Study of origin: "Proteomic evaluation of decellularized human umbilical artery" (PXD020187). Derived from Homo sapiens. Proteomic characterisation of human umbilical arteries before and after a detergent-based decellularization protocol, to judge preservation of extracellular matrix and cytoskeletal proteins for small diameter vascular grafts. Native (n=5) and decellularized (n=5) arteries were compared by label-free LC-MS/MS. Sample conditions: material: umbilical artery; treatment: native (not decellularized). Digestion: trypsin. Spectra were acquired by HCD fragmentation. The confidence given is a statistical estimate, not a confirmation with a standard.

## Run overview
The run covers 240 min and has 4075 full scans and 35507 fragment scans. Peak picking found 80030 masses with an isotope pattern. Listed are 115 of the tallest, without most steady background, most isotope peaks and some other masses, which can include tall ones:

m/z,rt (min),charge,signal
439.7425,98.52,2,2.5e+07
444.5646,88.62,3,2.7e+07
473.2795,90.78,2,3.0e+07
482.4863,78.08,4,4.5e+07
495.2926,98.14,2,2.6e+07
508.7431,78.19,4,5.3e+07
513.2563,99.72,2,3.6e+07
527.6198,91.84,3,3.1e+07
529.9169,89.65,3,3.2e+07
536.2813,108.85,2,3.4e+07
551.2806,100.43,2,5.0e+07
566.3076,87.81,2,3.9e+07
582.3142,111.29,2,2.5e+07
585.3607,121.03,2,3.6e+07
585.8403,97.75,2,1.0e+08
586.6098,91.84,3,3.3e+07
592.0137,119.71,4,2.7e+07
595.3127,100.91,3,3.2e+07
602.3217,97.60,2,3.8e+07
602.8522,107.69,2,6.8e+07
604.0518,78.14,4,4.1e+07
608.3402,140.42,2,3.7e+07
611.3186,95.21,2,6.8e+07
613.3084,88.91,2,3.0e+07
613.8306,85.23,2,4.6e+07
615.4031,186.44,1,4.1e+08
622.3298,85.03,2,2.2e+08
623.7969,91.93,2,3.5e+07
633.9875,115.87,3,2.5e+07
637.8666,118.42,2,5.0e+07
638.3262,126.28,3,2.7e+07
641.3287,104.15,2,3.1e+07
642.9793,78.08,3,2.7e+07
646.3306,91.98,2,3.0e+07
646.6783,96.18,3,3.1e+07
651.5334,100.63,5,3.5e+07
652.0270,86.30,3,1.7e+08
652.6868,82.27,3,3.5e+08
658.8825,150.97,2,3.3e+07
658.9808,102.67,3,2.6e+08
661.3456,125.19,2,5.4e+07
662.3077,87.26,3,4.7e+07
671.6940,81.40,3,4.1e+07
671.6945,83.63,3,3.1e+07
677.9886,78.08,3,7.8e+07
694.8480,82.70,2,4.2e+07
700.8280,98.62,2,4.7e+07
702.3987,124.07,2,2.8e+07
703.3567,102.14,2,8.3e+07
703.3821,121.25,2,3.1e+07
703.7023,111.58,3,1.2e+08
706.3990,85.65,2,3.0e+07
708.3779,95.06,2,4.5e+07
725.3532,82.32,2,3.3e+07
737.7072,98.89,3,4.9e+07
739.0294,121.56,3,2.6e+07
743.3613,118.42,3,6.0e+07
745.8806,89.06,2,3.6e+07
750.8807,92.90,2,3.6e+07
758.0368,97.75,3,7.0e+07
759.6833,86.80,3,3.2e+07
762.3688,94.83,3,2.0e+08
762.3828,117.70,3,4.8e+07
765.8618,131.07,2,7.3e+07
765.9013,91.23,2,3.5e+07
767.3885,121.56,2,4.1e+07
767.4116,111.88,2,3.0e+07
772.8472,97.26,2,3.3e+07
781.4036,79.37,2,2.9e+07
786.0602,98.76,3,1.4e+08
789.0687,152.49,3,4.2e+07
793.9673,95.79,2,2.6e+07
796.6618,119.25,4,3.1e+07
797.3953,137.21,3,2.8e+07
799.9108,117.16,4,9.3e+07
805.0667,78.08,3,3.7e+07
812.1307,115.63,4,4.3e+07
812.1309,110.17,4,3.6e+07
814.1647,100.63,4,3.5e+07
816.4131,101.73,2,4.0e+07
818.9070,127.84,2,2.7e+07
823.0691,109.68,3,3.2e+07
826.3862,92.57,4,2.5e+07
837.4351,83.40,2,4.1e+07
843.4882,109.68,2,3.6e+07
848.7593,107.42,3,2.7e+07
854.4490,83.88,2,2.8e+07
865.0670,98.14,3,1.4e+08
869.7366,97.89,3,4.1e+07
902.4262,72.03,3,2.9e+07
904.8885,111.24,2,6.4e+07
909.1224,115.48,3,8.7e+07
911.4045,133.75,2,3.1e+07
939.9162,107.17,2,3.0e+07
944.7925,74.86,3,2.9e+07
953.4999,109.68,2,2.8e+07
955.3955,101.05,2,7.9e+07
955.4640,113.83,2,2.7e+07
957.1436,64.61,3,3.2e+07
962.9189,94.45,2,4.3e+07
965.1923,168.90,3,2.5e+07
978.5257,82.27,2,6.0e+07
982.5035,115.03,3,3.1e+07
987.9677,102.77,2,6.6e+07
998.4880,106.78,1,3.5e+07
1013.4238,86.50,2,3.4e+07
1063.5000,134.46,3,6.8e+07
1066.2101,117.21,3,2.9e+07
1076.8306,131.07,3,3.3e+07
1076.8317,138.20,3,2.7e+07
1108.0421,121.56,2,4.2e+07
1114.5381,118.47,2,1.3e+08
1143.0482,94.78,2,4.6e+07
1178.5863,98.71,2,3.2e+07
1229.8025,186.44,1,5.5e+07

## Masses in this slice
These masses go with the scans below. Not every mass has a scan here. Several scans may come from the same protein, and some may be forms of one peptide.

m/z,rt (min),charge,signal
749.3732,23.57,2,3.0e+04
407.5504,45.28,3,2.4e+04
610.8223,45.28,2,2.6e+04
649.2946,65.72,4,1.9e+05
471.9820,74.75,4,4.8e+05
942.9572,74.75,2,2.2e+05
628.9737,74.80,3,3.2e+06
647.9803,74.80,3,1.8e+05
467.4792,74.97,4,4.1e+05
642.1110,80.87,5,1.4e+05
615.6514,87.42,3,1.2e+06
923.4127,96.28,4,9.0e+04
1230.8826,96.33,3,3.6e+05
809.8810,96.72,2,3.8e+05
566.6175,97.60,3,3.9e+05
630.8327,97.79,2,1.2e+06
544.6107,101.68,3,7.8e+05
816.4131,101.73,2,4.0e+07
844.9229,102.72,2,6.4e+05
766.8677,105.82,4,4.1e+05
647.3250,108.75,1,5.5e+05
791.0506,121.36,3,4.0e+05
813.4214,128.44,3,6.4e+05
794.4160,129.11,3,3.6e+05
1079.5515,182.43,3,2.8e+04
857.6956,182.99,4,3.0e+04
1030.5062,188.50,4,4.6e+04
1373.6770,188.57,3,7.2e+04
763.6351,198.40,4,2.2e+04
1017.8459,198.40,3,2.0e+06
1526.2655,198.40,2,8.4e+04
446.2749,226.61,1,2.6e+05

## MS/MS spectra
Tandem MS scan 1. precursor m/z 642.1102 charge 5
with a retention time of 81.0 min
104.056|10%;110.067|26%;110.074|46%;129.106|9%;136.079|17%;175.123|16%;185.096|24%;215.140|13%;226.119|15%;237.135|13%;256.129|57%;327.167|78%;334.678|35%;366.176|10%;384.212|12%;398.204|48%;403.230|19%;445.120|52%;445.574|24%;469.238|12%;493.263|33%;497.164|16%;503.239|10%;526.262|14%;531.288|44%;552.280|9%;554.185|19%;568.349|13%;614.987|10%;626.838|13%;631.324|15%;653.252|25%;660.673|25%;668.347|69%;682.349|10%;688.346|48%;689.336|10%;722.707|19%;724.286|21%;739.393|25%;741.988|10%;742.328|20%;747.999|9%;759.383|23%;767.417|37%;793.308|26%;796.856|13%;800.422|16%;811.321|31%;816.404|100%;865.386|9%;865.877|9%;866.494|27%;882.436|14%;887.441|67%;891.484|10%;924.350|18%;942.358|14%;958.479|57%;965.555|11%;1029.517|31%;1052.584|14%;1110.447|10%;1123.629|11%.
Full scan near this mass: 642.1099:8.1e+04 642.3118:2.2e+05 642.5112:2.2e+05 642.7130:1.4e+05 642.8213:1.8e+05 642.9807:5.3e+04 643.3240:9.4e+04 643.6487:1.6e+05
Possible sequences:
1) DDEHGVASMVSVHVEHPQEASVVVHQVER 0.99
Protein: Latent-transforming growth factor beta-binding protein 4 (LTBP4, Q8N2S1)
Fragment matches: 668.347 y5+ | 531.288 y4+ | 767.417 y6+ | 334.678 y5++ | 493.263 y13+++ | 811.321 b8+ | 793.308 b8-H2O+ | 653.252 b6+ | 739.393 y13++ | 660.673 y17+++ | 724.286 b7+ | 554.185 b5+ | 722.707 y19+++ | 403.230 y3+ | 924.350 b9-H2O+ | 497.164 b4+ | 942.358 b9+ | 1052.584 y9+ | 796.856 b15++ | 626.838 y11++ | 384.212 y6++ | 1123.629 y10+ | 965.555 y8+ | 682.349 y12-NH3++ | 366.176 HVE internal | 1110.447 b11-H2O+ | 503.239 HVEH internal | 614.987 y16+++ | 747.999 b21+++ | 865.386 b16++

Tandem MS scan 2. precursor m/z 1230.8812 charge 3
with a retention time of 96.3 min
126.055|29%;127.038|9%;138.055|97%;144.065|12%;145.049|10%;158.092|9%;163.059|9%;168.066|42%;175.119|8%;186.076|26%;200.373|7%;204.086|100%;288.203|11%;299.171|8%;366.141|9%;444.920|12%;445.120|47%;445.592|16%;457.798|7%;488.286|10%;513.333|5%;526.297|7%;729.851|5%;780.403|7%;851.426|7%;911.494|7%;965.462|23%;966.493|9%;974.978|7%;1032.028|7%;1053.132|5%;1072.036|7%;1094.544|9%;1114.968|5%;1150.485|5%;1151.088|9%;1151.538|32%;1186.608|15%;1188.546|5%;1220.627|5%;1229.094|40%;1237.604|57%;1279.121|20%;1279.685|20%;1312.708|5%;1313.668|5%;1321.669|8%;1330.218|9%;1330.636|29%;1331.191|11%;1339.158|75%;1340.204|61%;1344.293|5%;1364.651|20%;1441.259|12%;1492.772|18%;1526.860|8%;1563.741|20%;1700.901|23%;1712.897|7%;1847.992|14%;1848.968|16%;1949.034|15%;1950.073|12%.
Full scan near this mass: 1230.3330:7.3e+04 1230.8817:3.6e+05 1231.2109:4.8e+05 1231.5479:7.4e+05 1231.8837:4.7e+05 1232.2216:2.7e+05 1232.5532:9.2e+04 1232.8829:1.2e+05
Possible sequences:
1) NALN[Glycan:HexNAc2Hex5]LTFHAQNVGEGGAYEAELR 0.90
Protein: Integrin alpha-5 (ITGA5, P08648)
Fragment matches: 204.086 HexNAc oxonium | 138.055 HexNAc fragment oxonium | 1339.158 Y1++ | 1237.604 Y0++ | 168.066 HexNAc-2H2O oxonium | 1151.538 y11+ | 186.076 HexNAc-H2O oxonium | 965.462 y9+ | 1364.651 y13+ | 1563.741 y15+ | 144.065 HexNAc fragment oxonium | 288.203 y2+ | 488.286 y4+ | 366.141 HexHexNAc oxonium | 158.092 a2+ | 175.119 y1+ | 299.171 b3+ | 974.978 y18++ | 851.426 y7+ | 526.297 b5+ | 780.403 y6+

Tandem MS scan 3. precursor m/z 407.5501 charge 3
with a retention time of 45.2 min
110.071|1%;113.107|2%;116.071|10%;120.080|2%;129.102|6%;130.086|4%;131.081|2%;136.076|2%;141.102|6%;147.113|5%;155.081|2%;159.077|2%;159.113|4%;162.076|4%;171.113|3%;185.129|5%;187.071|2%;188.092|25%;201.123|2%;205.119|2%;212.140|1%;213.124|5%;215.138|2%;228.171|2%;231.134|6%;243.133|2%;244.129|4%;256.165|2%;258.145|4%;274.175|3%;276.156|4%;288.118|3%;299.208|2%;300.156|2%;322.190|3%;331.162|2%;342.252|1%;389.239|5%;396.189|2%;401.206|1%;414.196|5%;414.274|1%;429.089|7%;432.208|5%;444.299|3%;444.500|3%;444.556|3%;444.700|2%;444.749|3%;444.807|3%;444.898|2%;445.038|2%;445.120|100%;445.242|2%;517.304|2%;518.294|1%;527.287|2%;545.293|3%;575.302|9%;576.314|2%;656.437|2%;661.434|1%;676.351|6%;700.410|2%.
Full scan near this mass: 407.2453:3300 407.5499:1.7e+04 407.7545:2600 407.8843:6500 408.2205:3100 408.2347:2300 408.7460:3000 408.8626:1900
Possible sequences:
1) KDTSITGELEK 0.99
Protein: Myosin-11 (MYH11, P35749)
Fragment matches: 575.302 y5+ | 129.102 y1-H2O+ | 676.351 y6+ | 432.208 b4+ | 389.239 y3+ | 414.196 b4-H2O+ | 147.113 y1+ | 258.145 y2-H2O+ | 244.129 b2+ | 276.156 y2+ | 130.086 y1-NH3+ | 545.293 b5+ | 527.287 b5-H2O+

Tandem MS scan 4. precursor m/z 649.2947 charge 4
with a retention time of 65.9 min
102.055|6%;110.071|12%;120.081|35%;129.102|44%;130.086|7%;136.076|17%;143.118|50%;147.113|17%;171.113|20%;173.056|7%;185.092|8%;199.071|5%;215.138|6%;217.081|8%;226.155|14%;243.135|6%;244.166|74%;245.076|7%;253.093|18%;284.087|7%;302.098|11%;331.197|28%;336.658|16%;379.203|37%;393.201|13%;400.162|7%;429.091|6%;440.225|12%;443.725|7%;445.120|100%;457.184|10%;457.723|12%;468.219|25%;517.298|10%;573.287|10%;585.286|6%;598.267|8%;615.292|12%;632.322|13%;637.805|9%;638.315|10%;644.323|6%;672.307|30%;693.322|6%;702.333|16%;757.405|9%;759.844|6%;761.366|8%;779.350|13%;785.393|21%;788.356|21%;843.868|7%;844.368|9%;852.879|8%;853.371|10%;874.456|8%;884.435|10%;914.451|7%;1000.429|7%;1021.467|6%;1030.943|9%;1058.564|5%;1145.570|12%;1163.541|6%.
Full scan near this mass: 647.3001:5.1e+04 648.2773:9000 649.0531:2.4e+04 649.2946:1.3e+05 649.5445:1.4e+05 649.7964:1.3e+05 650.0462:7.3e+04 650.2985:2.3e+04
Possible sequences: no confident match

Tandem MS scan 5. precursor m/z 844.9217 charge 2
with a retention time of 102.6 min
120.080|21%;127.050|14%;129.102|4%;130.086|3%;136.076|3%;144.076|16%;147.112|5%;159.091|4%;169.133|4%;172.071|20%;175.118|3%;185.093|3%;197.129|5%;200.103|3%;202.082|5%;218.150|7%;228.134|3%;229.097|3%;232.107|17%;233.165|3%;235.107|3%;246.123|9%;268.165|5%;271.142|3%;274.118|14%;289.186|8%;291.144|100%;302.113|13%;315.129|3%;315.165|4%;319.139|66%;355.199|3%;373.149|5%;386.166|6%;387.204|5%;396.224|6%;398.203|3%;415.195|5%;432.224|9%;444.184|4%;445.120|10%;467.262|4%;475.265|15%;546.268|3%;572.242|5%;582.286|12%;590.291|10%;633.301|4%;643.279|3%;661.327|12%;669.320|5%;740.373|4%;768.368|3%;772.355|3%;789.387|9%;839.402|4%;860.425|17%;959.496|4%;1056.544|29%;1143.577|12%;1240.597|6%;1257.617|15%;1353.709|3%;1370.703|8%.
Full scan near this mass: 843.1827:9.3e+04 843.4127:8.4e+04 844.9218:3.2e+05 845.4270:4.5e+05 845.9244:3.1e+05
Possible sequences:
1) [Carbamidomethyl]-NFINSPVAQADWAAK 0.85
Protein: Myosin-11 (MYH11, P35749)
Fragment matches: 291.144 a2+ | 319.139 b2+ | 1056.544 y10+ | 120.080 imm(F) | 172.071 b1+ | 860.425 y8+ | 144.076 a1+ | 475.265 y4+ | 1257.617 y12+ | 302.113 b2-NH3+ | 582.286 PVAQAD internal | 661.327 y6+ | 1143.577 y11+ | 590.291 y5+ | 789.387 y7+ | 432.224 b3+ | 1370.703 y13+ | 289.186 y3+ | 218.150 y2+ | 1240.597 y12-NH3+ | 386.166 AQAD internal | 396.224 PVAQ internal | 373.149 ADW internal | 415.195 b3-NH3+ | 147.112 y1+ | 202.082 NS internal | 268.165 PVA internal | 197.129 PV internal | 959.496 y9+ | 467.262 PVAQA internal | 159.091 imm(W) | 169.133 PV-CO internal | 129.102 y1-H2O+ | 315.165 INS internal | 633.301 b5+ | 444.184 ADWA internal | 200.103 AQ internal | 315.129 QAD internal | 228.134 IN internal | 130.086 y1-NH3+ | 772.355 y7-NH3+ | 355.199 SPVA internal | 185.093 SP internal | 398.203 NSPV internal | 546.268 b4+

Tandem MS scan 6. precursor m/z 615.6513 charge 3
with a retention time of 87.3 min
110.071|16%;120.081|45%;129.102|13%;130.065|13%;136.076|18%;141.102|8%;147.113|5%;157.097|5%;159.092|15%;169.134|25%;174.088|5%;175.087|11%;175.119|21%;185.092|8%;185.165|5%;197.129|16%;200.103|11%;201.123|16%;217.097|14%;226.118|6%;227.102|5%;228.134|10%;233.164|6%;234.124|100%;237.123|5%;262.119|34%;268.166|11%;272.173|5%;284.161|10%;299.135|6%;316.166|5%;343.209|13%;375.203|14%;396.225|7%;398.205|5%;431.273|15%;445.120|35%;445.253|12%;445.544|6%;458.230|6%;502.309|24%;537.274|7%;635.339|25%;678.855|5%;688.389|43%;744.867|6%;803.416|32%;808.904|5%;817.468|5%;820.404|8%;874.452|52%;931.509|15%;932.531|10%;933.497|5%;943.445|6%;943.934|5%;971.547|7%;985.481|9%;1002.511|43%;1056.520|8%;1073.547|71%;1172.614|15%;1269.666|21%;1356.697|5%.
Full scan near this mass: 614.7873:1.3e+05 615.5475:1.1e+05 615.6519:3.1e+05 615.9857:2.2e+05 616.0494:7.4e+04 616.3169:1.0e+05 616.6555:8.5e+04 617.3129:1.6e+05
Possible sequences:
1) NFINSPVAQADWAAK[Carbamidomethyl]R 0.75
Protein: Myosin-11 (MYH11, P35749), if the peptide is right
Fragment matches: 234.124 a2+ | 1073.547 y9+ | 874.452 y7+ | 120.081 imm(F) | 688.389 y5+ | 1002.511 y8+ | 262.119 b2+ | 803.416 y6+ | 635.339 y11++ | 169.134 PV-CO internal | 502.309 y4+ | 1269.666 y11+ | 175.119 y1+ | 197.129 PV internal | 1172.614 y10+ | 431.273 y3+ | 159.092 imm(W) | 375.203 b3+ | 343.209 y2-NH3+ | 200.103 AQ internal | 268.166 PVA internal | 228.134 IN internal | 284.161 SPV internal | 985.481 y8-NH3+ | 185.092 SP internal | 1056.520 y9-NH3+ | 537.274 y9++ | 396.225 PVAQ internal | 299.135 NSP internal | 1356.697 y12+ | 398.205 NSPV internal | 157.097 SP-CO internal | 678.855 y12++

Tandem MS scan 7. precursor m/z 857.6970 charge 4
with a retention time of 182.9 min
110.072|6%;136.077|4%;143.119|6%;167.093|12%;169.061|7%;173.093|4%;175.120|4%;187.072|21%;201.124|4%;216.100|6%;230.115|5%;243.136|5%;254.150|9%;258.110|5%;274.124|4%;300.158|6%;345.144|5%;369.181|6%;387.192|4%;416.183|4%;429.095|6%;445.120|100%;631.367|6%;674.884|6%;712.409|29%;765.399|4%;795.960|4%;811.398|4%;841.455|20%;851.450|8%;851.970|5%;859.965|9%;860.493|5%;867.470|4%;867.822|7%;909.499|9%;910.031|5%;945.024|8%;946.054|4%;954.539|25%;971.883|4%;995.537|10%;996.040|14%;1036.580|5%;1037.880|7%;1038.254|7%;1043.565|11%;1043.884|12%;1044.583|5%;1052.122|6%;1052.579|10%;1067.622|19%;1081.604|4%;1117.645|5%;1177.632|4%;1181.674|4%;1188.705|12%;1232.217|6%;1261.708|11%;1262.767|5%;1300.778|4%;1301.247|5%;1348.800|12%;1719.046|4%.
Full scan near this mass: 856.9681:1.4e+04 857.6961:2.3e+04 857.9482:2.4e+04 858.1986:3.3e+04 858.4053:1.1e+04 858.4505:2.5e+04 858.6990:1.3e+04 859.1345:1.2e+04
Possible sequences:
1) EGISQEALHTQMLTAVQEISH[Carbamidomethyl]LIEPLANAAR 0.90
Protein: Talin-1 (TLN1, Q9Y490)
Fragment matches: 712.409 y7+ | 954.539 y9+ | 187.072 b2+ | 841.455 y8+ | 1067.622 y10+ | 996.040 y18++ isotope | 1261.708 y11+ | 1043.565 y19-NH3++ | 995.537 y18++ | 909.499 y16++ | 859.965 y15++ | 945.024 y17++ | 851.450 y15-NH3++ | 169.061 b2-H2O+ | 1037.880 b28+++ | 110.072 imm(H) | 369.181 b4-H2O+ | 300.158 b3+ | 345.144 SQE internal | 387.192 b4+ | 867.470 y23+++ | 175.120 y1+ | 811.398 b8-NH3+

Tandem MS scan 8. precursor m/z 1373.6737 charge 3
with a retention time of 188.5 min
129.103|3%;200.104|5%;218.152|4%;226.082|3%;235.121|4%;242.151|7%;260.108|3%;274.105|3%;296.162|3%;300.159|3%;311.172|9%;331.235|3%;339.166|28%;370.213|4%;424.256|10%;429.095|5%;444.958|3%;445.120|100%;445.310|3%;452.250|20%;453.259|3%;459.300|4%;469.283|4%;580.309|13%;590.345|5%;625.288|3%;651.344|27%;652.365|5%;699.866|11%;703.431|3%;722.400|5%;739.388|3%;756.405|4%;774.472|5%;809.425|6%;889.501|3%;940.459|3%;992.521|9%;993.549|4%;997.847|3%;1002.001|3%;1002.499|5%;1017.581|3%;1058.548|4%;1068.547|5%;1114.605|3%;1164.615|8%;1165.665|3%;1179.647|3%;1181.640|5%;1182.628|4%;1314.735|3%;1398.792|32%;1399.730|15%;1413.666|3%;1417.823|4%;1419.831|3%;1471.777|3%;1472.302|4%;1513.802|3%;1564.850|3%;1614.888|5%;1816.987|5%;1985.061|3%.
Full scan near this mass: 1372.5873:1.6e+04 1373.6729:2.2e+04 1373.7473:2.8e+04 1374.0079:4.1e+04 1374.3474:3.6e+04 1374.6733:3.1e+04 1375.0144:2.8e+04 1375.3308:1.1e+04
Possible sequences:
1) [Gln->pyro-Glu]-QNLLQAAGNVGQASGELLQQIGESDTDPHFQDALMQLAK 0.90
Protein: Talin-1 (TLN1, Q9Y490)
Fragment matches: 339.166 b3+ | 651.344 b6+ | 452.250 b4+ | 580.309 b5+ | 699.866 y12++ | 424.256 a4+ | 992.521 b10+ | 311.172 a3+ | 1164.615 y10+ | 590.345 y5+ | 200.104 AAG internal | 218.152 y2+ | 459.300 y4+ | 370.213 LQQ internal | 129.103 y1-H2O+ | 274.105 SGE internal | 331.235 y3+ | 300.159 GEL internal | 226.082 b2+ | 703.431 y6+

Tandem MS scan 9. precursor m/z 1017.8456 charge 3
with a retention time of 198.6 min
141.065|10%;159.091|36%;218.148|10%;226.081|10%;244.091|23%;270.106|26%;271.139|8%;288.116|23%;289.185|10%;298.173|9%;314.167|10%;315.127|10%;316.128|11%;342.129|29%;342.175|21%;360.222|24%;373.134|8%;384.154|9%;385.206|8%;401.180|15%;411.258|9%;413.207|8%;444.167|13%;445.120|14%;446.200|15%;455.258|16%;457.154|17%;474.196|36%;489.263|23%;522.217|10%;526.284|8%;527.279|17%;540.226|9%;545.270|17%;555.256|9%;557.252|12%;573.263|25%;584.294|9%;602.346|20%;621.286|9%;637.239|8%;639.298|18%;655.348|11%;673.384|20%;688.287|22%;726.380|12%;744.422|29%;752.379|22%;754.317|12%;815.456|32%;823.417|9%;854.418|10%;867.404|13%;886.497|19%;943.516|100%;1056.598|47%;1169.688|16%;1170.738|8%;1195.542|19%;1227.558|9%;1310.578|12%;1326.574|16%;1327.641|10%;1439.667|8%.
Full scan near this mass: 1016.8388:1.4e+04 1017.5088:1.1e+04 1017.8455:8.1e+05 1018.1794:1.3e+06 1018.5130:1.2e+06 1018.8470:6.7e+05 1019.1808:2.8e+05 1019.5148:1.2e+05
Possible sequences:
1) GTEWVDPEDPTVIAENELLGAAAAIEAAAK 0.99
Protein: Talin-1 (TLN1, Q9Y490)
Fragment matches: 943.516 y11+ | 1056.598 y12+ | 474.196 b4+ | 159.091 imm(W) | 815.456 y9+ | 342.129 DPE internal | 744.422 y8+ | 270.106 b3-H2O+ | 573.263 b5+ | 360.222 y4+ | 489.263 y5+ | 288.116 b3+ | 244.091 EN internal | 688.287 b6+ | 673.384 y7+ | 602.346 y6+ | 886.497 y10+ | 639.298 PEDPTV internal | 545.270 a5+ | 457.154 DPED internal | 1326.574 b12+ | 1169.688 y13+ | 446.200 a4+ | 401.180 WVD internal | 444.167 AENE internal | 316.128 EW internal | 314.167 IAE internal | 226.081 EN-H2O internal | 289.185 y3+ | 315.127 AEN internal | 218.148 y2+ | 141.065 b2-H2O+ | 540.226 PEDPT internal | 555.256 b5-H2O+ | 411.258 PTVI internal | 298.173 PTV internal | 271.139 GAAA internal | 373.134 ENE internal | 385.206 AAIE internal | 1439.667 b13+

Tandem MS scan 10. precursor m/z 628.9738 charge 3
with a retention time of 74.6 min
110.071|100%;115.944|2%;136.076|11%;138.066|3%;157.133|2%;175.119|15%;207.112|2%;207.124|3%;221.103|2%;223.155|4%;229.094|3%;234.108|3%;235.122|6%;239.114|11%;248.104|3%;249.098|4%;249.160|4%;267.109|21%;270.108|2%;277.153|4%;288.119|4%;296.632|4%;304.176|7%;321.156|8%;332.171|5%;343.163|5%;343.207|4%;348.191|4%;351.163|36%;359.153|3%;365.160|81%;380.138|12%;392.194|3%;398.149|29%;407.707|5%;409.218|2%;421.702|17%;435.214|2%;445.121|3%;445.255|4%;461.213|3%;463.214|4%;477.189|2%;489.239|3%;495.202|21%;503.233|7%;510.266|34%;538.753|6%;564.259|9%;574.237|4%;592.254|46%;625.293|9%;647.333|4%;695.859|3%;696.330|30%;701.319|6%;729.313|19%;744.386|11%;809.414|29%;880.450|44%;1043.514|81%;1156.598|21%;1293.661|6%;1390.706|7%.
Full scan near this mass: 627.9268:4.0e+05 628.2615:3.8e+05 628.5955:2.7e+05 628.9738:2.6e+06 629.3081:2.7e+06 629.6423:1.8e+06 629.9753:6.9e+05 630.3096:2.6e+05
Possible sequences:
1) HEMPPHIYAIADTAYR 0.99
Protein: Myosin-11 (MYH11, P35749)
Fragment matches: 110.071 imm(H) | 365.160 b6++ | 1043.514 y9+ | 592.254 b5+ | 880.450 y8+ | 510.266 y4+ | 696.330 y6+ | 809.414 y7+ | 398.149 b3+ | 1156.598 y10+ | 495.202 b4+ | 267.109 b2+ | 729.313 b6+ | 421.702 b7++ | 175.119 y1+ | 380.138 b3-H2O+ | 239.114 a2+ | 744.386 y13++ | 136.076 imm(Y) | 625.293 y5+ | 564.259 a5+ | 321.156 y2-NH3+ | 1390.706 y12+ | 503.233 b8++ | 701.319 a6+ | 1293.661 y11+ | 538.753 b9++ | 332.171 PPH internal | 249.098 b2-H2O+ | 348.191 IYA internal | 277.153 IY internal | 463.214 MPPH internal | 249.160 IY-CO internal | 296.632 b5++ | 288.119 ADT internal | 445.255 PPHI internal | 647.333 y11++ | 359.153 ADTA internal | 248.104 b4++ | 392.194 y3-NH3+ | 695.859 y12++ | 270.108 ADT-H2O internal | 477.189 b4-H2O+ | 409.218 y3+

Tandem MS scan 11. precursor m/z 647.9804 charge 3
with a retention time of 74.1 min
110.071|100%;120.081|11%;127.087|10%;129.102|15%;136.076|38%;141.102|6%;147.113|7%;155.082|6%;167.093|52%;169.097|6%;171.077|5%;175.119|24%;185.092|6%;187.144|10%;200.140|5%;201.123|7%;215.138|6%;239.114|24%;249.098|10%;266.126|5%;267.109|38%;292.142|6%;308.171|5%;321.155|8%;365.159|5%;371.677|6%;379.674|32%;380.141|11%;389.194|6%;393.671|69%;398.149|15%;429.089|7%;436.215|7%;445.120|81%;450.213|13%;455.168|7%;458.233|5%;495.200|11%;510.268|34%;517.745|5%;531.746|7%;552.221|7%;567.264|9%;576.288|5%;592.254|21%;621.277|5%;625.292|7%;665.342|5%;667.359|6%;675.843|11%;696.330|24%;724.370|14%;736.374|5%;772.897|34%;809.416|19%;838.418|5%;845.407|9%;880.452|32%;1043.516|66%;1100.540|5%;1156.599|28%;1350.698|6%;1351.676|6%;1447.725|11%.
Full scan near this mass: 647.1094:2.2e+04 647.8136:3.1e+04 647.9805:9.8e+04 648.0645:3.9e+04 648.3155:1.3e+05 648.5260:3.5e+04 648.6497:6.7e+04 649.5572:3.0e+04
Against scan 10, the neutral mass is about 57.02 Da heavier. Shared peaks include scan 10's y1+, y4+, y5+, y6+, y7+, y8+, y9+ and y10+. Moved by the same mass, divided by the ion's charge: that scan's b6++ to 393.671, b7++ to 450.213, b8++ to 531.746, b9++ to 567.264, y11++ to 675.843.
Possible sequences:
1) HEMPPH[Carbamidomethyl]IYAIADTAYR 0.90
Protein: Myosin-11 (MYH11, P35749)
Fragment matches: 110.071 imm(H) | 393.671 b6++ | 1043.516 y9+ | 267.109 b2+ | 136.076 imm(Y) | 510.268 y4+ | 772.897 y13++ | 880.452 y8+ | 1156.599 y10+ | 175.119 y1+ | 239.114 a2+ | 696.330 y6+ | 592.254 b5+ | 809.416 y7+ | 398.149 b3+ | 724.370 y12++ | 450.213 b7++ | 1447.725 y12+ | 675.843 y11++ | 380.141 b3-H2O+ | 495.200 b4+ | 249.098 b2-H2O+ | 567.264 b9++ | 321.155 y2-NH3+ | 531.746 b8++ | 625.292 y5+ | 292.142 PH[Carbamidomethyl] internal | 389.194 PPH[Carbamidomethyl] internal | 665.342 PPH[Carbamidomethyl]IY internal | 308.171 H[Carbamidomethyl]I internal | 736.374 PPH[Carbamidomethyl]IYA internal | 838.418 y14++

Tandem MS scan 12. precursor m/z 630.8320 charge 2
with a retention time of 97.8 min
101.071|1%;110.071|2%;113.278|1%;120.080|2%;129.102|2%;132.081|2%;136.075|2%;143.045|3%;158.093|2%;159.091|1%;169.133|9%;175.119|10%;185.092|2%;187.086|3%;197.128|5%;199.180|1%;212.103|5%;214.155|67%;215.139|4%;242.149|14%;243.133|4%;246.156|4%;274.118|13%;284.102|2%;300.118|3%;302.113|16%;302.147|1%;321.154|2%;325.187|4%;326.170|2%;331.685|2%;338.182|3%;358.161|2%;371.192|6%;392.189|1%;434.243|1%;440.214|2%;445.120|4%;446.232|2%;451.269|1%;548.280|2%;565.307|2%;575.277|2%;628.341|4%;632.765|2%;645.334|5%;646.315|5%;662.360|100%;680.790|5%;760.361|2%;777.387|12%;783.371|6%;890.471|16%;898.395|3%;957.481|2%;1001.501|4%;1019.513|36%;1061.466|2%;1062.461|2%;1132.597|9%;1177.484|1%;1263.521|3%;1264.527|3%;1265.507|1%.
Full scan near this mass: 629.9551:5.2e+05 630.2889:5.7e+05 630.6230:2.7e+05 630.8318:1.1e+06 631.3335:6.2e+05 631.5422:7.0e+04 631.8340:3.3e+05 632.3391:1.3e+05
Possible sequences: no peptide assigned

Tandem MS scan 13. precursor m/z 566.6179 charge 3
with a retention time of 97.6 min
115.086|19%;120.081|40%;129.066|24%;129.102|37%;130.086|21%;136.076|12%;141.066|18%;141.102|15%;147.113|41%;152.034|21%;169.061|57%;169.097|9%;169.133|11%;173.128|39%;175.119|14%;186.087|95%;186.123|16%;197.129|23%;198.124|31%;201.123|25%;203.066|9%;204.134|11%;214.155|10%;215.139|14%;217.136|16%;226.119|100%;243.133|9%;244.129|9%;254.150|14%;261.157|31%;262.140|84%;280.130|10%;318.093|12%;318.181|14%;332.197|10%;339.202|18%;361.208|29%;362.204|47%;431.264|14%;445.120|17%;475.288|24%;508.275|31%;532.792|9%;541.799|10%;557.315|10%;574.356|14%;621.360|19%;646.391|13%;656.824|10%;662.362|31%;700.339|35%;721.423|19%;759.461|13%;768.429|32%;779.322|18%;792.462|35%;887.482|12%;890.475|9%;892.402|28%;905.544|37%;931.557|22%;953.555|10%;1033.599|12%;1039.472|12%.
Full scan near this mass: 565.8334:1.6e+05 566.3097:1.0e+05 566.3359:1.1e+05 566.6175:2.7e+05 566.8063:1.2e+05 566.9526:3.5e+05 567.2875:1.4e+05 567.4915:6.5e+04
Possible sequences:
1) GQLSDDEK[Carbamidomethyl]FLFVDK 0.75
Protein: Myosin-11 (MYH11, P35749), if the peptide is right
Fragment matches: 186.087 b2+ | 262.140 y2+ | 169.061 b2-NH3+ | 147.113 y1+ | 120.081 imm(F) | 129.102 y1-H2O+ | 700.339 y11++ | 768.429 y6+ | 508.275 y4+ | 361.208 y3+ | 130.086 y1-NH3+ | 621.360 y5+ | 318.093 SDD internal | 541.799 y8++ | 656.824 y10++ | 532.792 y8-H2O++ | 244.129 y2-H2O+

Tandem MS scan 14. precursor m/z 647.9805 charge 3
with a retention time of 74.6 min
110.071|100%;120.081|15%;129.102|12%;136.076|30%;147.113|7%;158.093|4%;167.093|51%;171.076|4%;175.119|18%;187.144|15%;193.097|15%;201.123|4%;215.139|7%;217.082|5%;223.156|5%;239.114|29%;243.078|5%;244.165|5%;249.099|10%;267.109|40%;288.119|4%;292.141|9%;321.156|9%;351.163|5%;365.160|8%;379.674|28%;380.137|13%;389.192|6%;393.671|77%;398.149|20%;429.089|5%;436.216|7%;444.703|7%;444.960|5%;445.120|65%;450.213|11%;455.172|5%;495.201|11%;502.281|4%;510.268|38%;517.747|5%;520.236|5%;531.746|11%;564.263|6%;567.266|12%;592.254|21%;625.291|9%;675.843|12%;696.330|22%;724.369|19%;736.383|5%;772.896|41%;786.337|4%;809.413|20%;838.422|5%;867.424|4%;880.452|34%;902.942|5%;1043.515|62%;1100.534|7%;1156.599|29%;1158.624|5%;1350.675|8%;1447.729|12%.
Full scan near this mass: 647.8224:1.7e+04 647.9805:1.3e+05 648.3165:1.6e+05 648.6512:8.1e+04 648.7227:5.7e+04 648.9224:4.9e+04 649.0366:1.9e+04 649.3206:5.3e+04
Same precursor as scan 11. Shared peaks include scan 11's y8+, y9+, y10+, y11++, y12+, y12++, y13++ and y14++.
Possible sequences:
1) HEMPPH[Carbamidomethyl]IYAIADTAYR 0.90
Protein: Myosin-11 (MYH11, P35749)
Fragment matches: 110.071 imm(H) | 393.671 b6++ | 1043.515 y9+ | 772.896 y13++ | 267.109 b2+ | 510.268 y4+ | 880.452 y8+ | 136.076 imm(Y) | 239.114 a2+ | 1156.599 y10+ | 696.330 y6+ | 592.254 b5+ | 398.149 b3+ | 809.413 y7+ | 724.369 y12++ | 175.119 y1+ | 380.137 b3-H2O+ | 1447.729 y12+ | 675.843 y11++ | 567.266 b9++ | 450.213 b7++ | 495.201 b4+ | 531.746 b8++ | 249.099 b2-H2O+ | 321.156 y2-NH3+ | 625.291 y5+ | 292.141 PH[Carbamidomethyl] internal | 1350.675 y11+ | 389.192 PPH[Carbamidomethyl] internal | 564.263 a5+ | 902.942 y15++ | 520.236 MPPH[Carbamidomethyl] internal | 217.082 DT internal | 838.422 y14++ | 786.337 b6+ | 158.093 y1-NH3+ | 288.119 ADT internal

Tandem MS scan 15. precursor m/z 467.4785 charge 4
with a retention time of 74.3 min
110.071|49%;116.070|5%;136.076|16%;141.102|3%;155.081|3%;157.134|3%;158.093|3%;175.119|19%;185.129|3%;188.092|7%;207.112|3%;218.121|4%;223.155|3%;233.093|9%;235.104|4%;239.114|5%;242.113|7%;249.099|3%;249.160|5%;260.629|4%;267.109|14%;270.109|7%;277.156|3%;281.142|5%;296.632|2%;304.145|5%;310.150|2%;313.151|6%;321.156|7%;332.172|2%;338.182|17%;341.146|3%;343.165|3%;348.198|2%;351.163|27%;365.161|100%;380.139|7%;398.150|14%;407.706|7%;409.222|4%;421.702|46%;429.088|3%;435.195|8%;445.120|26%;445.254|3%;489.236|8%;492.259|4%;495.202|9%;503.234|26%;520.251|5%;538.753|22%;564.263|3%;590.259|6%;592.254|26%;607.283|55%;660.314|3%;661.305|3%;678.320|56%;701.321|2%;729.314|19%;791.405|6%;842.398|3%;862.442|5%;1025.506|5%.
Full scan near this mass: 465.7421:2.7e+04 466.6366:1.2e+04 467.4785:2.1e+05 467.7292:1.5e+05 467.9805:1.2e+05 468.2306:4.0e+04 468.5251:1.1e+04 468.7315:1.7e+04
Relative to scan 10, this peptide measures about 18.01 Da lighter. Shared peaks include scan 10's b5++, b6+, b6++, b7++, b8++, b9++, y1+ and y3+. Shifted by that mass: that scan's y4+ to 492.259, y5+ to 607.283, y6+ to 678.320, y7+ to 791.405, y8+ to 862.442.
Possible sequences:
1) HEMPPHIYAIADT[Dehydrated]AYR 0.90
Protein: Myosin-11 (MYH11, P35749)
Fragment matches: 365.161 b6++ | 678.320 y6+ | 607.283 y5+ | 110.071 imm(H) | 421.702 b7++ | 503.234 b8++ | 592.254 b5+ | 538.753 b9++ | 175.119 y1+ | 729.314 b6+ | 338.182 y2+ | 136.076 imm(Y) | 398.150 b3+ | 267.109 b2+ | 495.202 b4+ | 270.109 ADT[Dehydrated] internal | 380.139 b3-H2O+ | 321.156 y2-NH3+ | 590.259 y5-NH3+ | 791.405 y7+ | 239.114 a2+ | 862.442 y8+ | 1025.506 y9+ | 304.145 y5++ | 249.160 IY-CO internal | 409.222 y3+ | 492.259 y4+ | 277.156 IY internal | 158.093 y1-NH3+ | 341.146 ADT[Dehydrated]A internal | 564.263 a5+ | 157.134 AI-CO internal | 155.081 T[Dehydrated]A internal | 445.254 PPHI internal | 660.314 y6-H2O+ | 185.129 AI internal | 842.398 b7+ | 249.099 b2-H2O+ | 701.321 a6+ | 296.632 b5++ | 332.172 PPH internal

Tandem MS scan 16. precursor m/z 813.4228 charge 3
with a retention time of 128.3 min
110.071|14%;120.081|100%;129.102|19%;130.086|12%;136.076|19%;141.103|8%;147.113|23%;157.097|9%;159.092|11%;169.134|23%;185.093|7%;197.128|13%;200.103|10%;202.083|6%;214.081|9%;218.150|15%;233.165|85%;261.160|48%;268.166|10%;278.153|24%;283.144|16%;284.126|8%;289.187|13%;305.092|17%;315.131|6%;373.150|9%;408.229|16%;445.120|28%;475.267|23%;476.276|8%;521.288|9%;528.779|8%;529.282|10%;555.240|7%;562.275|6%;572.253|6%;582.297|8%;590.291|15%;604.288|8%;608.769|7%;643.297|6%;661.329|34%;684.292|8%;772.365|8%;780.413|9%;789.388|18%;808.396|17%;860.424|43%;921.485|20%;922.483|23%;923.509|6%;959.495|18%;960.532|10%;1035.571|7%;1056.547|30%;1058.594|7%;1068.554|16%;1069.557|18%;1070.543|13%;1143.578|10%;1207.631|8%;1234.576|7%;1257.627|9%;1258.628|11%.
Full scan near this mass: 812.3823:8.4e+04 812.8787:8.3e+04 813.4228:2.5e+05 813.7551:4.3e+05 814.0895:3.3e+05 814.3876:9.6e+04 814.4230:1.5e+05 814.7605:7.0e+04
Compared with scan 5, this peptide measures about 749.42 Da heavier. The peaks in common include scan 5's y5+, y6+, y7+, y8+, y9+, y10+, y11+ and y12+. Moved by the same mass: that scan's b1+ to 921.485 (b7+ here), b2+ to 1068.554 (b8+ here).
Possible sequences:
1) FLFVDK[Carbamidomethyl]NFINSPVAQADWAAK 0.70
Protein: Myosin-11 (MYH11, P35749), if the peptide is right
Fragment matches: 120.081 imm(F) | 233.165 a2+ | 261.160 b2+ | 860.424 y8+ | 661.329 y6+ | 1056.547 y10+ | 147.113 y1+ | 475.267 y4+ | 169.134 PV-CO internal | 922.483 b7+ isotope | 921.485 b7+ | 129.102 y1-H2O+ | 1069.557 b8+ isotope | 959.495 y9+ | 789.388 y7+ | 1068.554 b8+ | 408.229 b3+ | 590.291 y5+ | 218.150 y2+ | 197.128 PV internal | 289.187 y3+ | 130.086 y1-NH3+ | 1258.628 y12+ isotope | 159.092 imm(W) | 200.103 AQ internal | 268.166 PVA internal | 529.282 y10++ isotope | 1143.578 y11+ | 157.097 SP-CO internal | 373.150 ADW internal | 1257.627 y12+ | 528.779 y10++ | 772.365 y7-NH3+ | 185.093 SP internal | 202.083 NS internal | 315.131 QAD internal

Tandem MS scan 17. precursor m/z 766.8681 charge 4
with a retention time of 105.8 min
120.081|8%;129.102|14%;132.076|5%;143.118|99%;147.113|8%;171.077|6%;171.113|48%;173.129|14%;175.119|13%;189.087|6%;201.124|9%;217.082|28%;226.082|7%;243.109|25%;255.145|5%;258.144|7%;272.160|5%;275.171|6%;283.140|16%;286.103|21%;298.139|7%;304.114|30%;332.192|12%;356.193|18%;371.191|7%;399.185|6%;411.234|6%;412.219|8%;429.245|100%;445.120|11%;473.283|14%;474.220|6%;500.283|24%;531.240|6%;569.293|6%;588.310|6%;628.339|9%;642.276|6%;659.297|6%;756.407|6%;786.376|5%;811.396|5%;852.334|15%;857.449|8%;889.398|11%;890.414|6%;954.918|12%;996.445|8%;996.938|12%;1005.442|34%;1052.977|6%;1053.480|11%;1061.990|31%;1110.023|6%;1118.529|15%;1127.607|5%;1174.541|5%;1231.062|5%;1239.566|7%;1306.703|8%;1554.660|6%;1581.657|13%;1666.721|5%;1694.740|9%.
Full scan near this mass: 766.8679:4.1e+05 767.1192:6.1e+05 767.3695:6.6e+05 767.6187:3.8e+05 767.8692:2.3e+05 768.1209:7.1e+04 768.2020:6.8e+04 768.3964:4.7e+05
Possible sequences:
1) AVTDSINQLITMCTQQAP[Oxidation]GQKECDNALR 0.90
Protein: Talin-1 (TLN1, Q9Y490)
Fragment matches: 143.118 a2+ | 171.113 b2+ | 1005.442 y18++ | 1061.990 y19++ | 304.114 TDS internal | 217.082 TD internal | 243.109 NQ internal | 286.103 TDS-H2O internal | 356.193 INQ internal | 1118.529 y20++ | 473.283 y4+ | 173.129 VT-CO internal | 175.119 y1+ | 996.938 y18-NH3++ | 954.918 y17++ | 1053.480 y19-NH3++ | 889.398 y16++ | 201.124 VT internal | 996.445 y18-H2O++ | 258.144 KE internal | 1110.023 y20-NH3++ | 1052.977 y19-H2O++ | 474.220 b5+ | 588.310 y5+ | 189.087 TD-CO internal | 569.293 b6-H2O+ | 171.077 P[Oxidation]G internal | 272.160 b3+ | 1231.062 y22-NH3++ | 811.396 b8-H2O+

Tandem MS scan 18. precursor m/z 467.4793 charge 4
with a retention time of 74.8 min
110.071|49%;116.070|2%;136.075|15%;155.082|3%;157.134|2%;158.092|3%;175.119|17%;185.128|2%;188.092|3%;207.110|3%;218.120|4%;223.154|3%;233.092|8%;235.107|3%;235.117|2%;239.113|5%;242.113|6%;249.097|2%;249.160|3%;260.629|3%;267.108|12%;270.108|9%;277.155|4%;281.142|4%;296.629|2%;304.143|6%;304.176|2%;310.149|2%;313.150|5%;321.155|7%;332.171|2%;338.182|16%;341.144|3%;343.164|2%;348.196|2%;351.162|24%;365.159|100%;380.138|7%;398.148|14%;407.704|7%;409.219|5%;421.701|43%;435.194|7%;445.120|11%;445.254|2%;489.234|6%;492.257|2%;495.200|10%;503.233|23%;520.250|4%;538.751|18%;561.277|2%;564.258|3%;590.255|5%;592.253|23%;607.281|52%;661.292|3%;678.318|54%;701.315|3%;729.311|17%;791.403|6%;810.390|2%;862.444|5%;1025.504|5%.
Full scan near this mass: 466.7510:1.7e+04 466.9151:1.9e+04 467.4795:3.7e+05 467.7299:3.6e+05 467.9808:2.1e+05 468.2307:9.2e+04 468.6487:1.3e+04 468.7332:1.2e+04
The same precursor as scan 15. The peaks in common include that scan's y3+, y4+, y5+, y5++, y6+, y7+, y8+ and y9+.
Possible sequences:
1) HEMPPHIYAIADT[Dehydrated]AYR 0.90
Protein: Myosin-11 (MYH11, P35749)
Fragment matches: 365.159 b6++ | 678.318 y6+ | 607.281 y5+ | 110.071 imm(H) | 421.701 b7++ | 503.233 b8++ | 592.253 b5+ | 538.751 b9++ | 729.311 b6+ | 175.119 y1+ | 338.182 y2+ | 136.075 imm(Y) | 398.148 b3+ | 267.108 b2+ | 495.200 b4+ | 270.108 ADT[Dehydrated] internal | 380.138 b3-H2O+ | 321.155 y2-NH3+ | 304.143 y5++ | 791.403 y7+ | 239.113 a2+ | 862.444 y8+ | 1025.504 y9+ | 409.219 y3+ | 590.255 y5-NH3+ | 277.155 IY internal | 564.258 a5+ | 661.292 y6-NH3+ | 249.160 IY-CO internal | 235.107 YA internal | 701.315 a6+ | 341.144 ADT[Dehydrated]A internal | 207.110 YA-CO internal | 158.092 y1-NH3+ | 155.082 T[Dehydrated]A internal | 492.257 y4+ | 445.254 PPHI internal | 332.171 PPH internal | 249.097 b2-H2O+ | 296.629 b5++ | 185.128 AI internal | 157.134 AI-CO internal | 235.117 PH internal

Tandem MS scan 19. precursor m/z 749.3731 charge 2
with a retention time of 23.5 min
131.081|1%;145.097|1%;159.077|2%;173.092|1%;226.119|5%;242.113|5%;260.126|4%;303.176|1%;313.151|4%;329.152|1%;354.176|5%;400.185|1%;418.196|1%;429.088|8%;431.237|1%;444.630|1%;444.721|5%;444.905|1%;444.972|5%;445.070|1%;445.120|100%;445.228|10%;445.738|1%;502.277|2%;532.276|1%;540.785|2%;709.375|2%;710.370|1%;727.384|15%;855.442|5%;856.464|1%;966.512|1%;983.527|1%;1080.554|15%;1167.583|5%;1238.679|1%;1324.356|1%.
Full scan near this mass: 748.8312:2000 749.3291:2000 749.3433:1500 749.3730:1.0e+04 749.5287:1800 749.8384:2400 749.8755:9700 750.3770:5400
Possible sequences:
1) SATASPQQPQAQQR 0.99
Protein: Isoform 5 of Sorbin and SH3 domain-containing protein 1 (SORBS1, Q9BX66-5) (or a close relative)
Fragment matches: 727.384 y6+ | 1080.554 y9+ | 242.113 b3-H2O+ | 1167.583 y10+ | 855.442 y7+ | 354.176 PQQ internal | 260.126 b3+ | 313.151 b4-H2O+ | 159.077 b2+ | 540.785 y9++ | 502.277 y4+ | 400.185 b5-H2O+ | 303.176 y2+ | 131.081 a2+ | 431.237 y3+ | 532.276 y9-NH3++ | 710.370 y6-NH3+ | 418.196 b5+

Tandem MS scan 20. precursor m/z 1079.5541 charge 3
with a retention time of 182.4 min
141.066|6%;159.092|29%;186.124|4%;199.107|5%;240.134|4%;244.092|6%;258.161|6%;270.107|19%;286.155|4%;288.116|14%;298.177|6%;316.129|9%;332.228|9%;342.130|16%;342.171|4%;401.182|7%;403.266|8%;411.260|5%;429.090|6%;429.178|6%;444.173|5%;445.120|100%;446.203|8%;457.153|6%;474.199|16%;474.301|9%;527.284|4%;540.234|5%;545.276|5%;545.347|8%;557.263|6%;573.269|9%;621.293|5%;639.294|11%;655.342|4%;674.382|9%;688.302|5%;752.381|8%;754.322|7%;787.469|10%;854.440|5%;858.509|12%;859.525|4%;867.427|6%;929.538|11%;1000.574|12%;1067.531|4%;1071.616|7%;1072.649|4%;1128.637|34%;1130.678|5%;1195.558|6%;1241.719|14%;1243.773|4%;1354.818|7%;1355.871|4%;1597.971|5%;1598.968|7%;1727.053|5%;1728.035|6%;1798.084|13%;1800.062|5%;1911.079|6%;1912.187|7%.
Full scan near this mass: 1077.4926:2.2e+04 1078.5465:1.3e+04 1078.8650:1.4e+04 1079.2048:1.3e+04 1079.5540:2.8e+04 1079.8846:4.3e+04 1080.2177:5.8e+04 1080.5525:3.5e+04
Against scan 9, the neutral mass is about 185.13 Da heavier. Recurring here: scan 9's b3+, b4+, b5+ and b6+. Moved by the same mass: that scan's y2+ to 403.266 (y3+ here), y3+ to 474.301 (y4+ here), y4+ to 545.347 (y5+ here), y5+ to 674.382 (y6+ here), y6+ to 787.469 (y7+ here).
Possible sequences:
1) GTEWVDPEDPTVIAENELLGAAAAIEAAAK[Carbamidomethyl]K 0.65
2) GTEWVDPEDPTVIAENELLGAAAAIEAAAKK[Carbamidomethyl] 0.10
The peaks do not settle the modification site.
Protein: Talin-1 (TLN1, Q9Y490), if the peptide is right
Fragment matches (top candidate): 1128.637 y12+ | 159.092 imm(W) | 270.107 b3-H2O+ | 474.199 b4+ | 342.130 DPE internal | 1241.719 y13+ | 288.116 b3+ | 858.509 y8+ | 1000.574 y10+ | 929.538 y9+ | 639.294 PEDPTV internal | 787.469 y7+ | 573.269 b5+ | 674.382 y6+ | 474.301 y4+ | 316.129 EW internal | 332.228 y2+ | 545.347 y5+ | 403.266 y3+ | 446.203 a4+ | 1354.818 y14+ | 1071.616 y11+ | 401.182 WVD internal | 1911.079 y19+ | 244.092 EN internal | 457.153 DPED internal | 141.066 b2-H2O+ | 258.161 WV-CO internal | 298.177 PTV internal | 411.260 PTVI internal | 444.173 AENE internal | 545.276 a5+ | 540.234 PEDPT internal | 199.107 PT internal | 688.302 b6+ | 286.155 WV internal

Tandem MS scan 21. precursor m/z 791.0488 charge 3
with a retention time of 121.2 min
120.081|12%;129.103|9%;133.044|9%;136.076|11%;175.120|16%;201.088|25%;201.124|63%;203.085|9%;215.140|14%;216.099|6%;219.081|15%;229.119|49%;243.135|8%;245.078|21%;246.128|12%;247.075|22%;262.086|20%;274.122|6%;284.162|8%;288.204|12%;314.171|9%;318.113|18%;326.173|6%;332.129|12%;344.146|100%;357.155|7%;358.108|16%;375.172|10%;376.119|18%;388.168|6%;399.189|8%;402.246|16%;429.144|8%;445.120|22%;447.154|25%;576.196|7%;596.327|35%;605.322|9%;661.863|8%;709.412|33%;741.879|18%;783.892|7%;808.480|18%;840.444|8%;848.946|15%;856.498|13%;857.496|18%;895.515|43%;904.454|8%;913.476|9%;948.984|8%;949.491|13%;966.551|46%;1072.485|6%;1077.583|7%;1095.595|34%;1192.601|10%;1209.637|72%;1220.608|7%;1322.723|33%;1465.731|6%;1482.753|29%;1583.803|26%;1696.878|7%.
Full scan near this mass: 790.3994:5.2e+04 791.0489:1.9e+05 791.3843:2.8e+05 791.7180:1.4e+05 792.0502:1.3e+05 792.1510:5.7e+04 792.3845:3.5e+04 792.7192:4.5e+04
Possible sequences:
1) VEDMAELTC[Carbamidomethyl]LNEASVLH[Carbamidomethyl]NLR 0.90
Protein: Myosin-11 (MYH11, P35749)
Fragment matches: 344.146 b3+ | 1209.637 y10+ | 201.124 a2+ | 229.119 b2+ | 966.551 y8+ | 895.515 y7+ | 596.327 y4+ | 1095.595 y9+ | 709.412 y5+ | 1322.723 y11+ | 1482.753 y12+ | 1583.803 y13+ | 201.088 AE internal | 447.154 EDMA internal | 247.075 DM internal | 245.078 ED internal | 262.086 TC[Carbamidomethyl] internal | 808.480 y6+ | 741.879 y12++ | 376.119 EDM internal | 318.113 DMA internal | 402.246 y3+ | 175.120 y1+ | 358.108 EDM-H2O internal | 219.081 DM-CO internal | 848.946 y14++ | 215.140 LT internal | 949.491 y16++ isotope | 246.128 C[Carbamidomethyl]L-CO internal | 332.129 MAE internal | 288.204 y2+ | 1192.601 y10-NH3+ | 375.172 LTC[Carbamidomethyl] internal | 133.044 imm(C(cam)) | 913.476 y15++ | 605.322 y10++ | 203.085 MA internal | 314.171 AEL internal | 948.984 y16++ | 661.863 y11++ | 243.135 EL internal | 904.454 y15-H2O++ | 783.892 y13-NH3++ | 1077.583 y9-H2O+ | 1696.878 y14+ | 388.168 C[Carbamidomethyl]LN internal | 1465.731 y12-NH3+ | 274.122 C[Carbamidomethyl]L internal

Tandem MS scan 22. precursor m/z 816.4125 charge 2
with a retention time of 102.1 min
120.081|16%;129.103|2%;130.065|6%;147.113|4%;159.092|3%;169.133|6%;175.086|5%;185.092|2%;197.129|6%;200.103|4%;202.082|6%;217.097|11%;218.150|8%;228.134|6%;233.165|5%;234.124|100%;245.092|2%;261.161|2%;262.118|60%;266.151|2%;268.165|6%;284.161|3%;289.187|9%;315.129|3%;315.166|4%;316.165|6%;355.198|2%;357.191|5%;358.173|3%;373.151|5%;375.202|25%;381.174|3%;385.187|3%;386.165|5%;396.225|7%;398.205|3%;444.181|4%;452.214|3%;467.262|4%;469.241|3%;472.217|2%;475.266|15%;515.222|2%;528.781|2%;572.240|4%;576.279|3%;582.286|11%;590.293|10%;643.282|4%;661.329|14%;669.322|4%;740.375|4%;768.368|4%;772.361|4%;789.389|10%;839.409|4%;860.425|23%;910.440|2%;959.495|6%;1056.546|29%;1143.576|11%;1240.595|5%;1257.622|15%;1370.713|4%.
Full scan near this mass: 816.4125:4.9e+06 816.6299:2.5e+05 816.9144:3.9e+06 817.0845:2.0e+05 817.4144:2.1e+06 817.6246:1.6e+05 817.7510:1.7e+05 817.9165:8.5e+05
Compared with scan 5, this peptide measures about 57.02 Da lighter. Shared peaks include scan 5's y6+, y7+, y8+, y9+, y10+, y11+, y12+ and y13+. Shifted by that mass: that scan's b2+ to 262.118, b3+ to 375.202, b5+ to 576.279.
Possible sequences:
1) NFINSPVAQADWAAK 0.99
Protein: Myosin-11 (MYH11, P35749)
Fragment matches: 234.124 a2+ | 262.118 b2+ | 1056.546 y10+ | 375.202 b3+ | 860.425 y8+ | 120.081 imm(F) | 1257.622 y12+ | 475.266 y4+ | 661.329 y6+ | 582.286 PVAQAD internal | 1143.576 y11+ | 789.389 y7+ | 590.293 y5+ | 289.187 y3+ | 218.150 y2+ | 396.225 PVAQ internal | 959.495 y9+ | 202.082 NS internal | 169.133 PV-CO internal | 228.134 IN internal | 197.129 PV internal | 268.165 PVA internal | 1240.595 y12-NH3+ | 373.151 ADW internal | 357.191 b3-H2O+ | 233.165 FI-CO internal | 386.165 AQAD internal | 772.361 y7-NH3+ | 147.113 y1+ | 315.166 INS internal | 1370.713 y13+ | 200.103 AQ internal | 467.262 PVAQA internal | 159.092 imm(W) | 358.173 b3-NH3+ | 315.129 QAD internal | 576.279 b5+ | 398.205 NSPV internal | 284.161 SPV internal | 355.198 SPVA internal | 185.092 SP internal | 245.092 b2-NH3+ | 266.151 SPV-H2O internal | 528.781 y10++ | 472.217 b4-NH3+ | 129.103 y1-H2O+ | 261.161 FI internal

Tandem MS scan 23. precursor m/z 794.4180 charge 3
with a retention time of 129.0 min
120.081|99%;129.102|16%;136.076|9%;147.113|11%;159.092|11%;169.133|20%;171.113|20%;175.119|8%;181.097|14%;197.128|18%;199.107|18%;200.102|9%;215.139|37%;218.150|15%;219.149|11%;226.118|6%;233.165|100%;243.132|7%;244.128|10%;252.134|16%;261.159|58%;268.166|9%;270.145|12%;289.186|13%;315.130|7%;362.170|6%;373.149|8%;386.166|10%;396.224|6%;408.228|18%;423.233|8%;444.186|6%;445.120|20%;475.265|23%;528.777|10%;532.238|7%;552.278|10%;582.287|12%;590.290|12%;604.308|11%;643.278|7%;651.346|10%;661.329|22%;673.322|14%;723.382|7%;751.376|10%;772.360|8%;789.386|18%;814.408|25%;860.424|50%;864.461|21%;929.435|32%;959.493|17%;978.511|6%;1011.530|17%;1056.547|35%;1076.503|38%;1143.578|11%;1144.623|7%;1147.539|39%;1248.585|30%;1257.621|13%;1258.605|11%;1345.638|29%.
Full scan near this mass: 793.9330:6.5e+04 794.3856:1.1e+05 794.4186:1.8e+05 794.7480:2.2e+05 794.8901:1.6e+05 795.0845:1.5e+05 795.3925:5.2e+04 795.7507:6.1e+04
Against scan 5, the neutral mass is about 692.40 Da heavier. Recurring here: that scan's y5+, y6+, y7+, y8+, y9+, y10+, y11+ and y12+. Shifted by that mass: scan 5's b1+ to 864.461 (b7+ here), b2+ to 1011.530 (b8+ here).
Possible sequences:
1) FLFVDKNFINSPVAQADWAAK 0.99
Protein: Myosin-11 (MYH11, P35749)
Fragment matches: 233.165 a2+ | 120.081 imm(F) | 261.159 b2+ | 860.424 y8+ | 1056.547 y10+ | 475.265 y4+ | 661.329 y6+ | 864.461 b7+ | 171.113 VA internal | 169.133 PV-CO internal | 789.386 y7+ | 197.128 PV internal | 408.228 b3+ | 959.493 y9+ | 1011.530 b8+ | 129.102 y1-H2O+ | 218.150 y2+ | 1257.621 y12+ | 289.186 y3+ | 590.290 y5+ | 582.287 PVAQAD internal | 159.092 imm(W) | 147.113 y1+ | 604.308 b5-H2O+ | 1143.578 y11+ | 244.128 DK internal | 528.777 y10++ | 386.166 AQAD internal | 200.102 AQ internal | 268.166 PVA internal | 772.360 y7-NH3+ | 373.149 ADW internal | 315.130 QAD internal | 444.186 ADWA internal | 396.224 PVAQ internal | 362.170 FVD internal

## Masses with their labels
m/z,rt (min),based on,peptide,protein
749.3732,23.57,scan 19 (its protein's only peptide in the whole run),SATASPQQPQAQQR,SORBS1 (or a close relative) (rests on one peptide)
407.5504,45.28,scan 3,KDTSITGELEK,MYH11
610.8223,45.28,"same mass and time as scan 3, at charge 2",KDTSITGELEK,MYH11
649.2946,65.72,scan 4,unassigned,-
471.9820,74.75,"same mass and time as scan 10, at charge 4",HEMPPHIYAIADTAYR,MYH11
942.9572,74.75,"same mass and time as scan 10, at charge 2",HEMPPHIYAIADTAYR,MYH11
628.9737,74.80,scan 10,HEMPPHIYAIADTAYR,MYH11
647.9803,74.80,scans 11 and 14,HEMPPH[Carbamidomethyl]IYAIADTAYR,MYH11
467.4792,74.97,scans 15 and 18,HEMPPHIYAIADT[Dehydrated]AYR,MYH11
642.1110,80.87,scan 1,DDEHGVASMVSVHVEHPQEASVVVHQVER,LTBP4
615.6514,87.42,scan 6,NFINSPVAQADWAAK[Carbamidomethyl]R (uncertain),"MYH11, if the peptide is right"
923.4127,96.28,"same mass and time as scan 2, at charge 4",NALN[Glycan:HexNAc2Hex5]LTFHAQNVGEGGAYEAELR,ITGA5
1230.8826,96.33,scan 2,NALN[Glycan:HexNAc2Hex5]LTFHAQNVGEGGAYEAELR,ITGA5
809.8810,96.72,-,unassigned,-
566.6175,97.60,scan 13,GQLSDDEK[Carbamidomethyl]FLFVDK (uncertain),"MYH11, if the peptide is right"
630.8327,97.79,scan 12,unassigned,-
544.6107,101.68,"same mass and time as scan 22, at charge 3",NFINSPVAQADWAAK,MYH11
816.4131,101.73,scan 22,NFINSPVAQADWAAK,MYH11
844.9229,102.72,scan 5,[Carbamidomethyl]-NFINSPVAQADWAAK,MYH11
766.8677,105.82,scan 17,AVTDSINQLITMCTQQAP[Oxidation]GQKECDNALR,TLN1
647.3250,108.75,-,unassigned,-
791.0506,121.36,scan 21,VEDMAELTC[Carbamidomethyl]LNEASVLH[Carbamidomethyl]NLR,MYH11
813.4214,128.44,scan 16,FLFVDK[Carbamidomethyl]NFINSPVAQADWAAK (uncertain),"MYH11, if the peptide is right"
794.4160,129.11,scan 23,FLFVDKNFINSPVAQADWAAK,MYH11
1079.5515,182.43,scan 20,GTEWVDPEDPTVIAENELLGAAAAIEAAAK[Carbamidomethyl]K (uncertain),"TLN1, if the peptide is right"
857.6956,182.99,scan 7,EGISQEALHTQMLTAVQEISH[Carbamidomethyl]LIEPLANAAR,TLN1
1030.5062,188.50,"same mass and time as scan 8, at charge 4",[Gln->pyro-Glu]-QNLLQAAGNVGQASGELLQQIGESDTDPHFQDALMQLAK,TLN1
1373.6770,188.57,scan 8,[Gln->pyro-Glu]-QNLLQAAGNVGQASGELLQQIGESDTDPHFQDALMQLAK,TLN1
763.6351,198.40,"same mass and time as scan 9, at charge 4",GTEWVDPEDPTVIAENELLGAAAAIEAAAK,TLN1
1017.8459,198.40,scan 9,GTEWVDPEDPTVIAENELLGAAAAIEAAAK,TLN1
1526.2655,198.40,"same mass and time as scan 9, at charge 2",GTEWVDPEDPTVIAENELLGAAAAIEAAAK,TLN1
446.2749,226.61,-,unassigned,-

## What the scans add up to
- Scans 3, 5, 10, 11, 14, 15, 18, 21, 22 and 23: 5 peptides of Myosin-11 (MYH11, P35749). These scans cover residues 13-33, 87-106, 148-163 and 206-216 of its 1972 residues. Scans 6, 13 and 16 may belong here too.
- Scans 7, 8, 9 and 17: 4 peptides of Talin-1 (TLN1, Q9Y490). These scans cover residues 635-673, 1341-1368, 1691-1721 and 2292-2321 of its 2541 residues. Scan 20 may belong here too.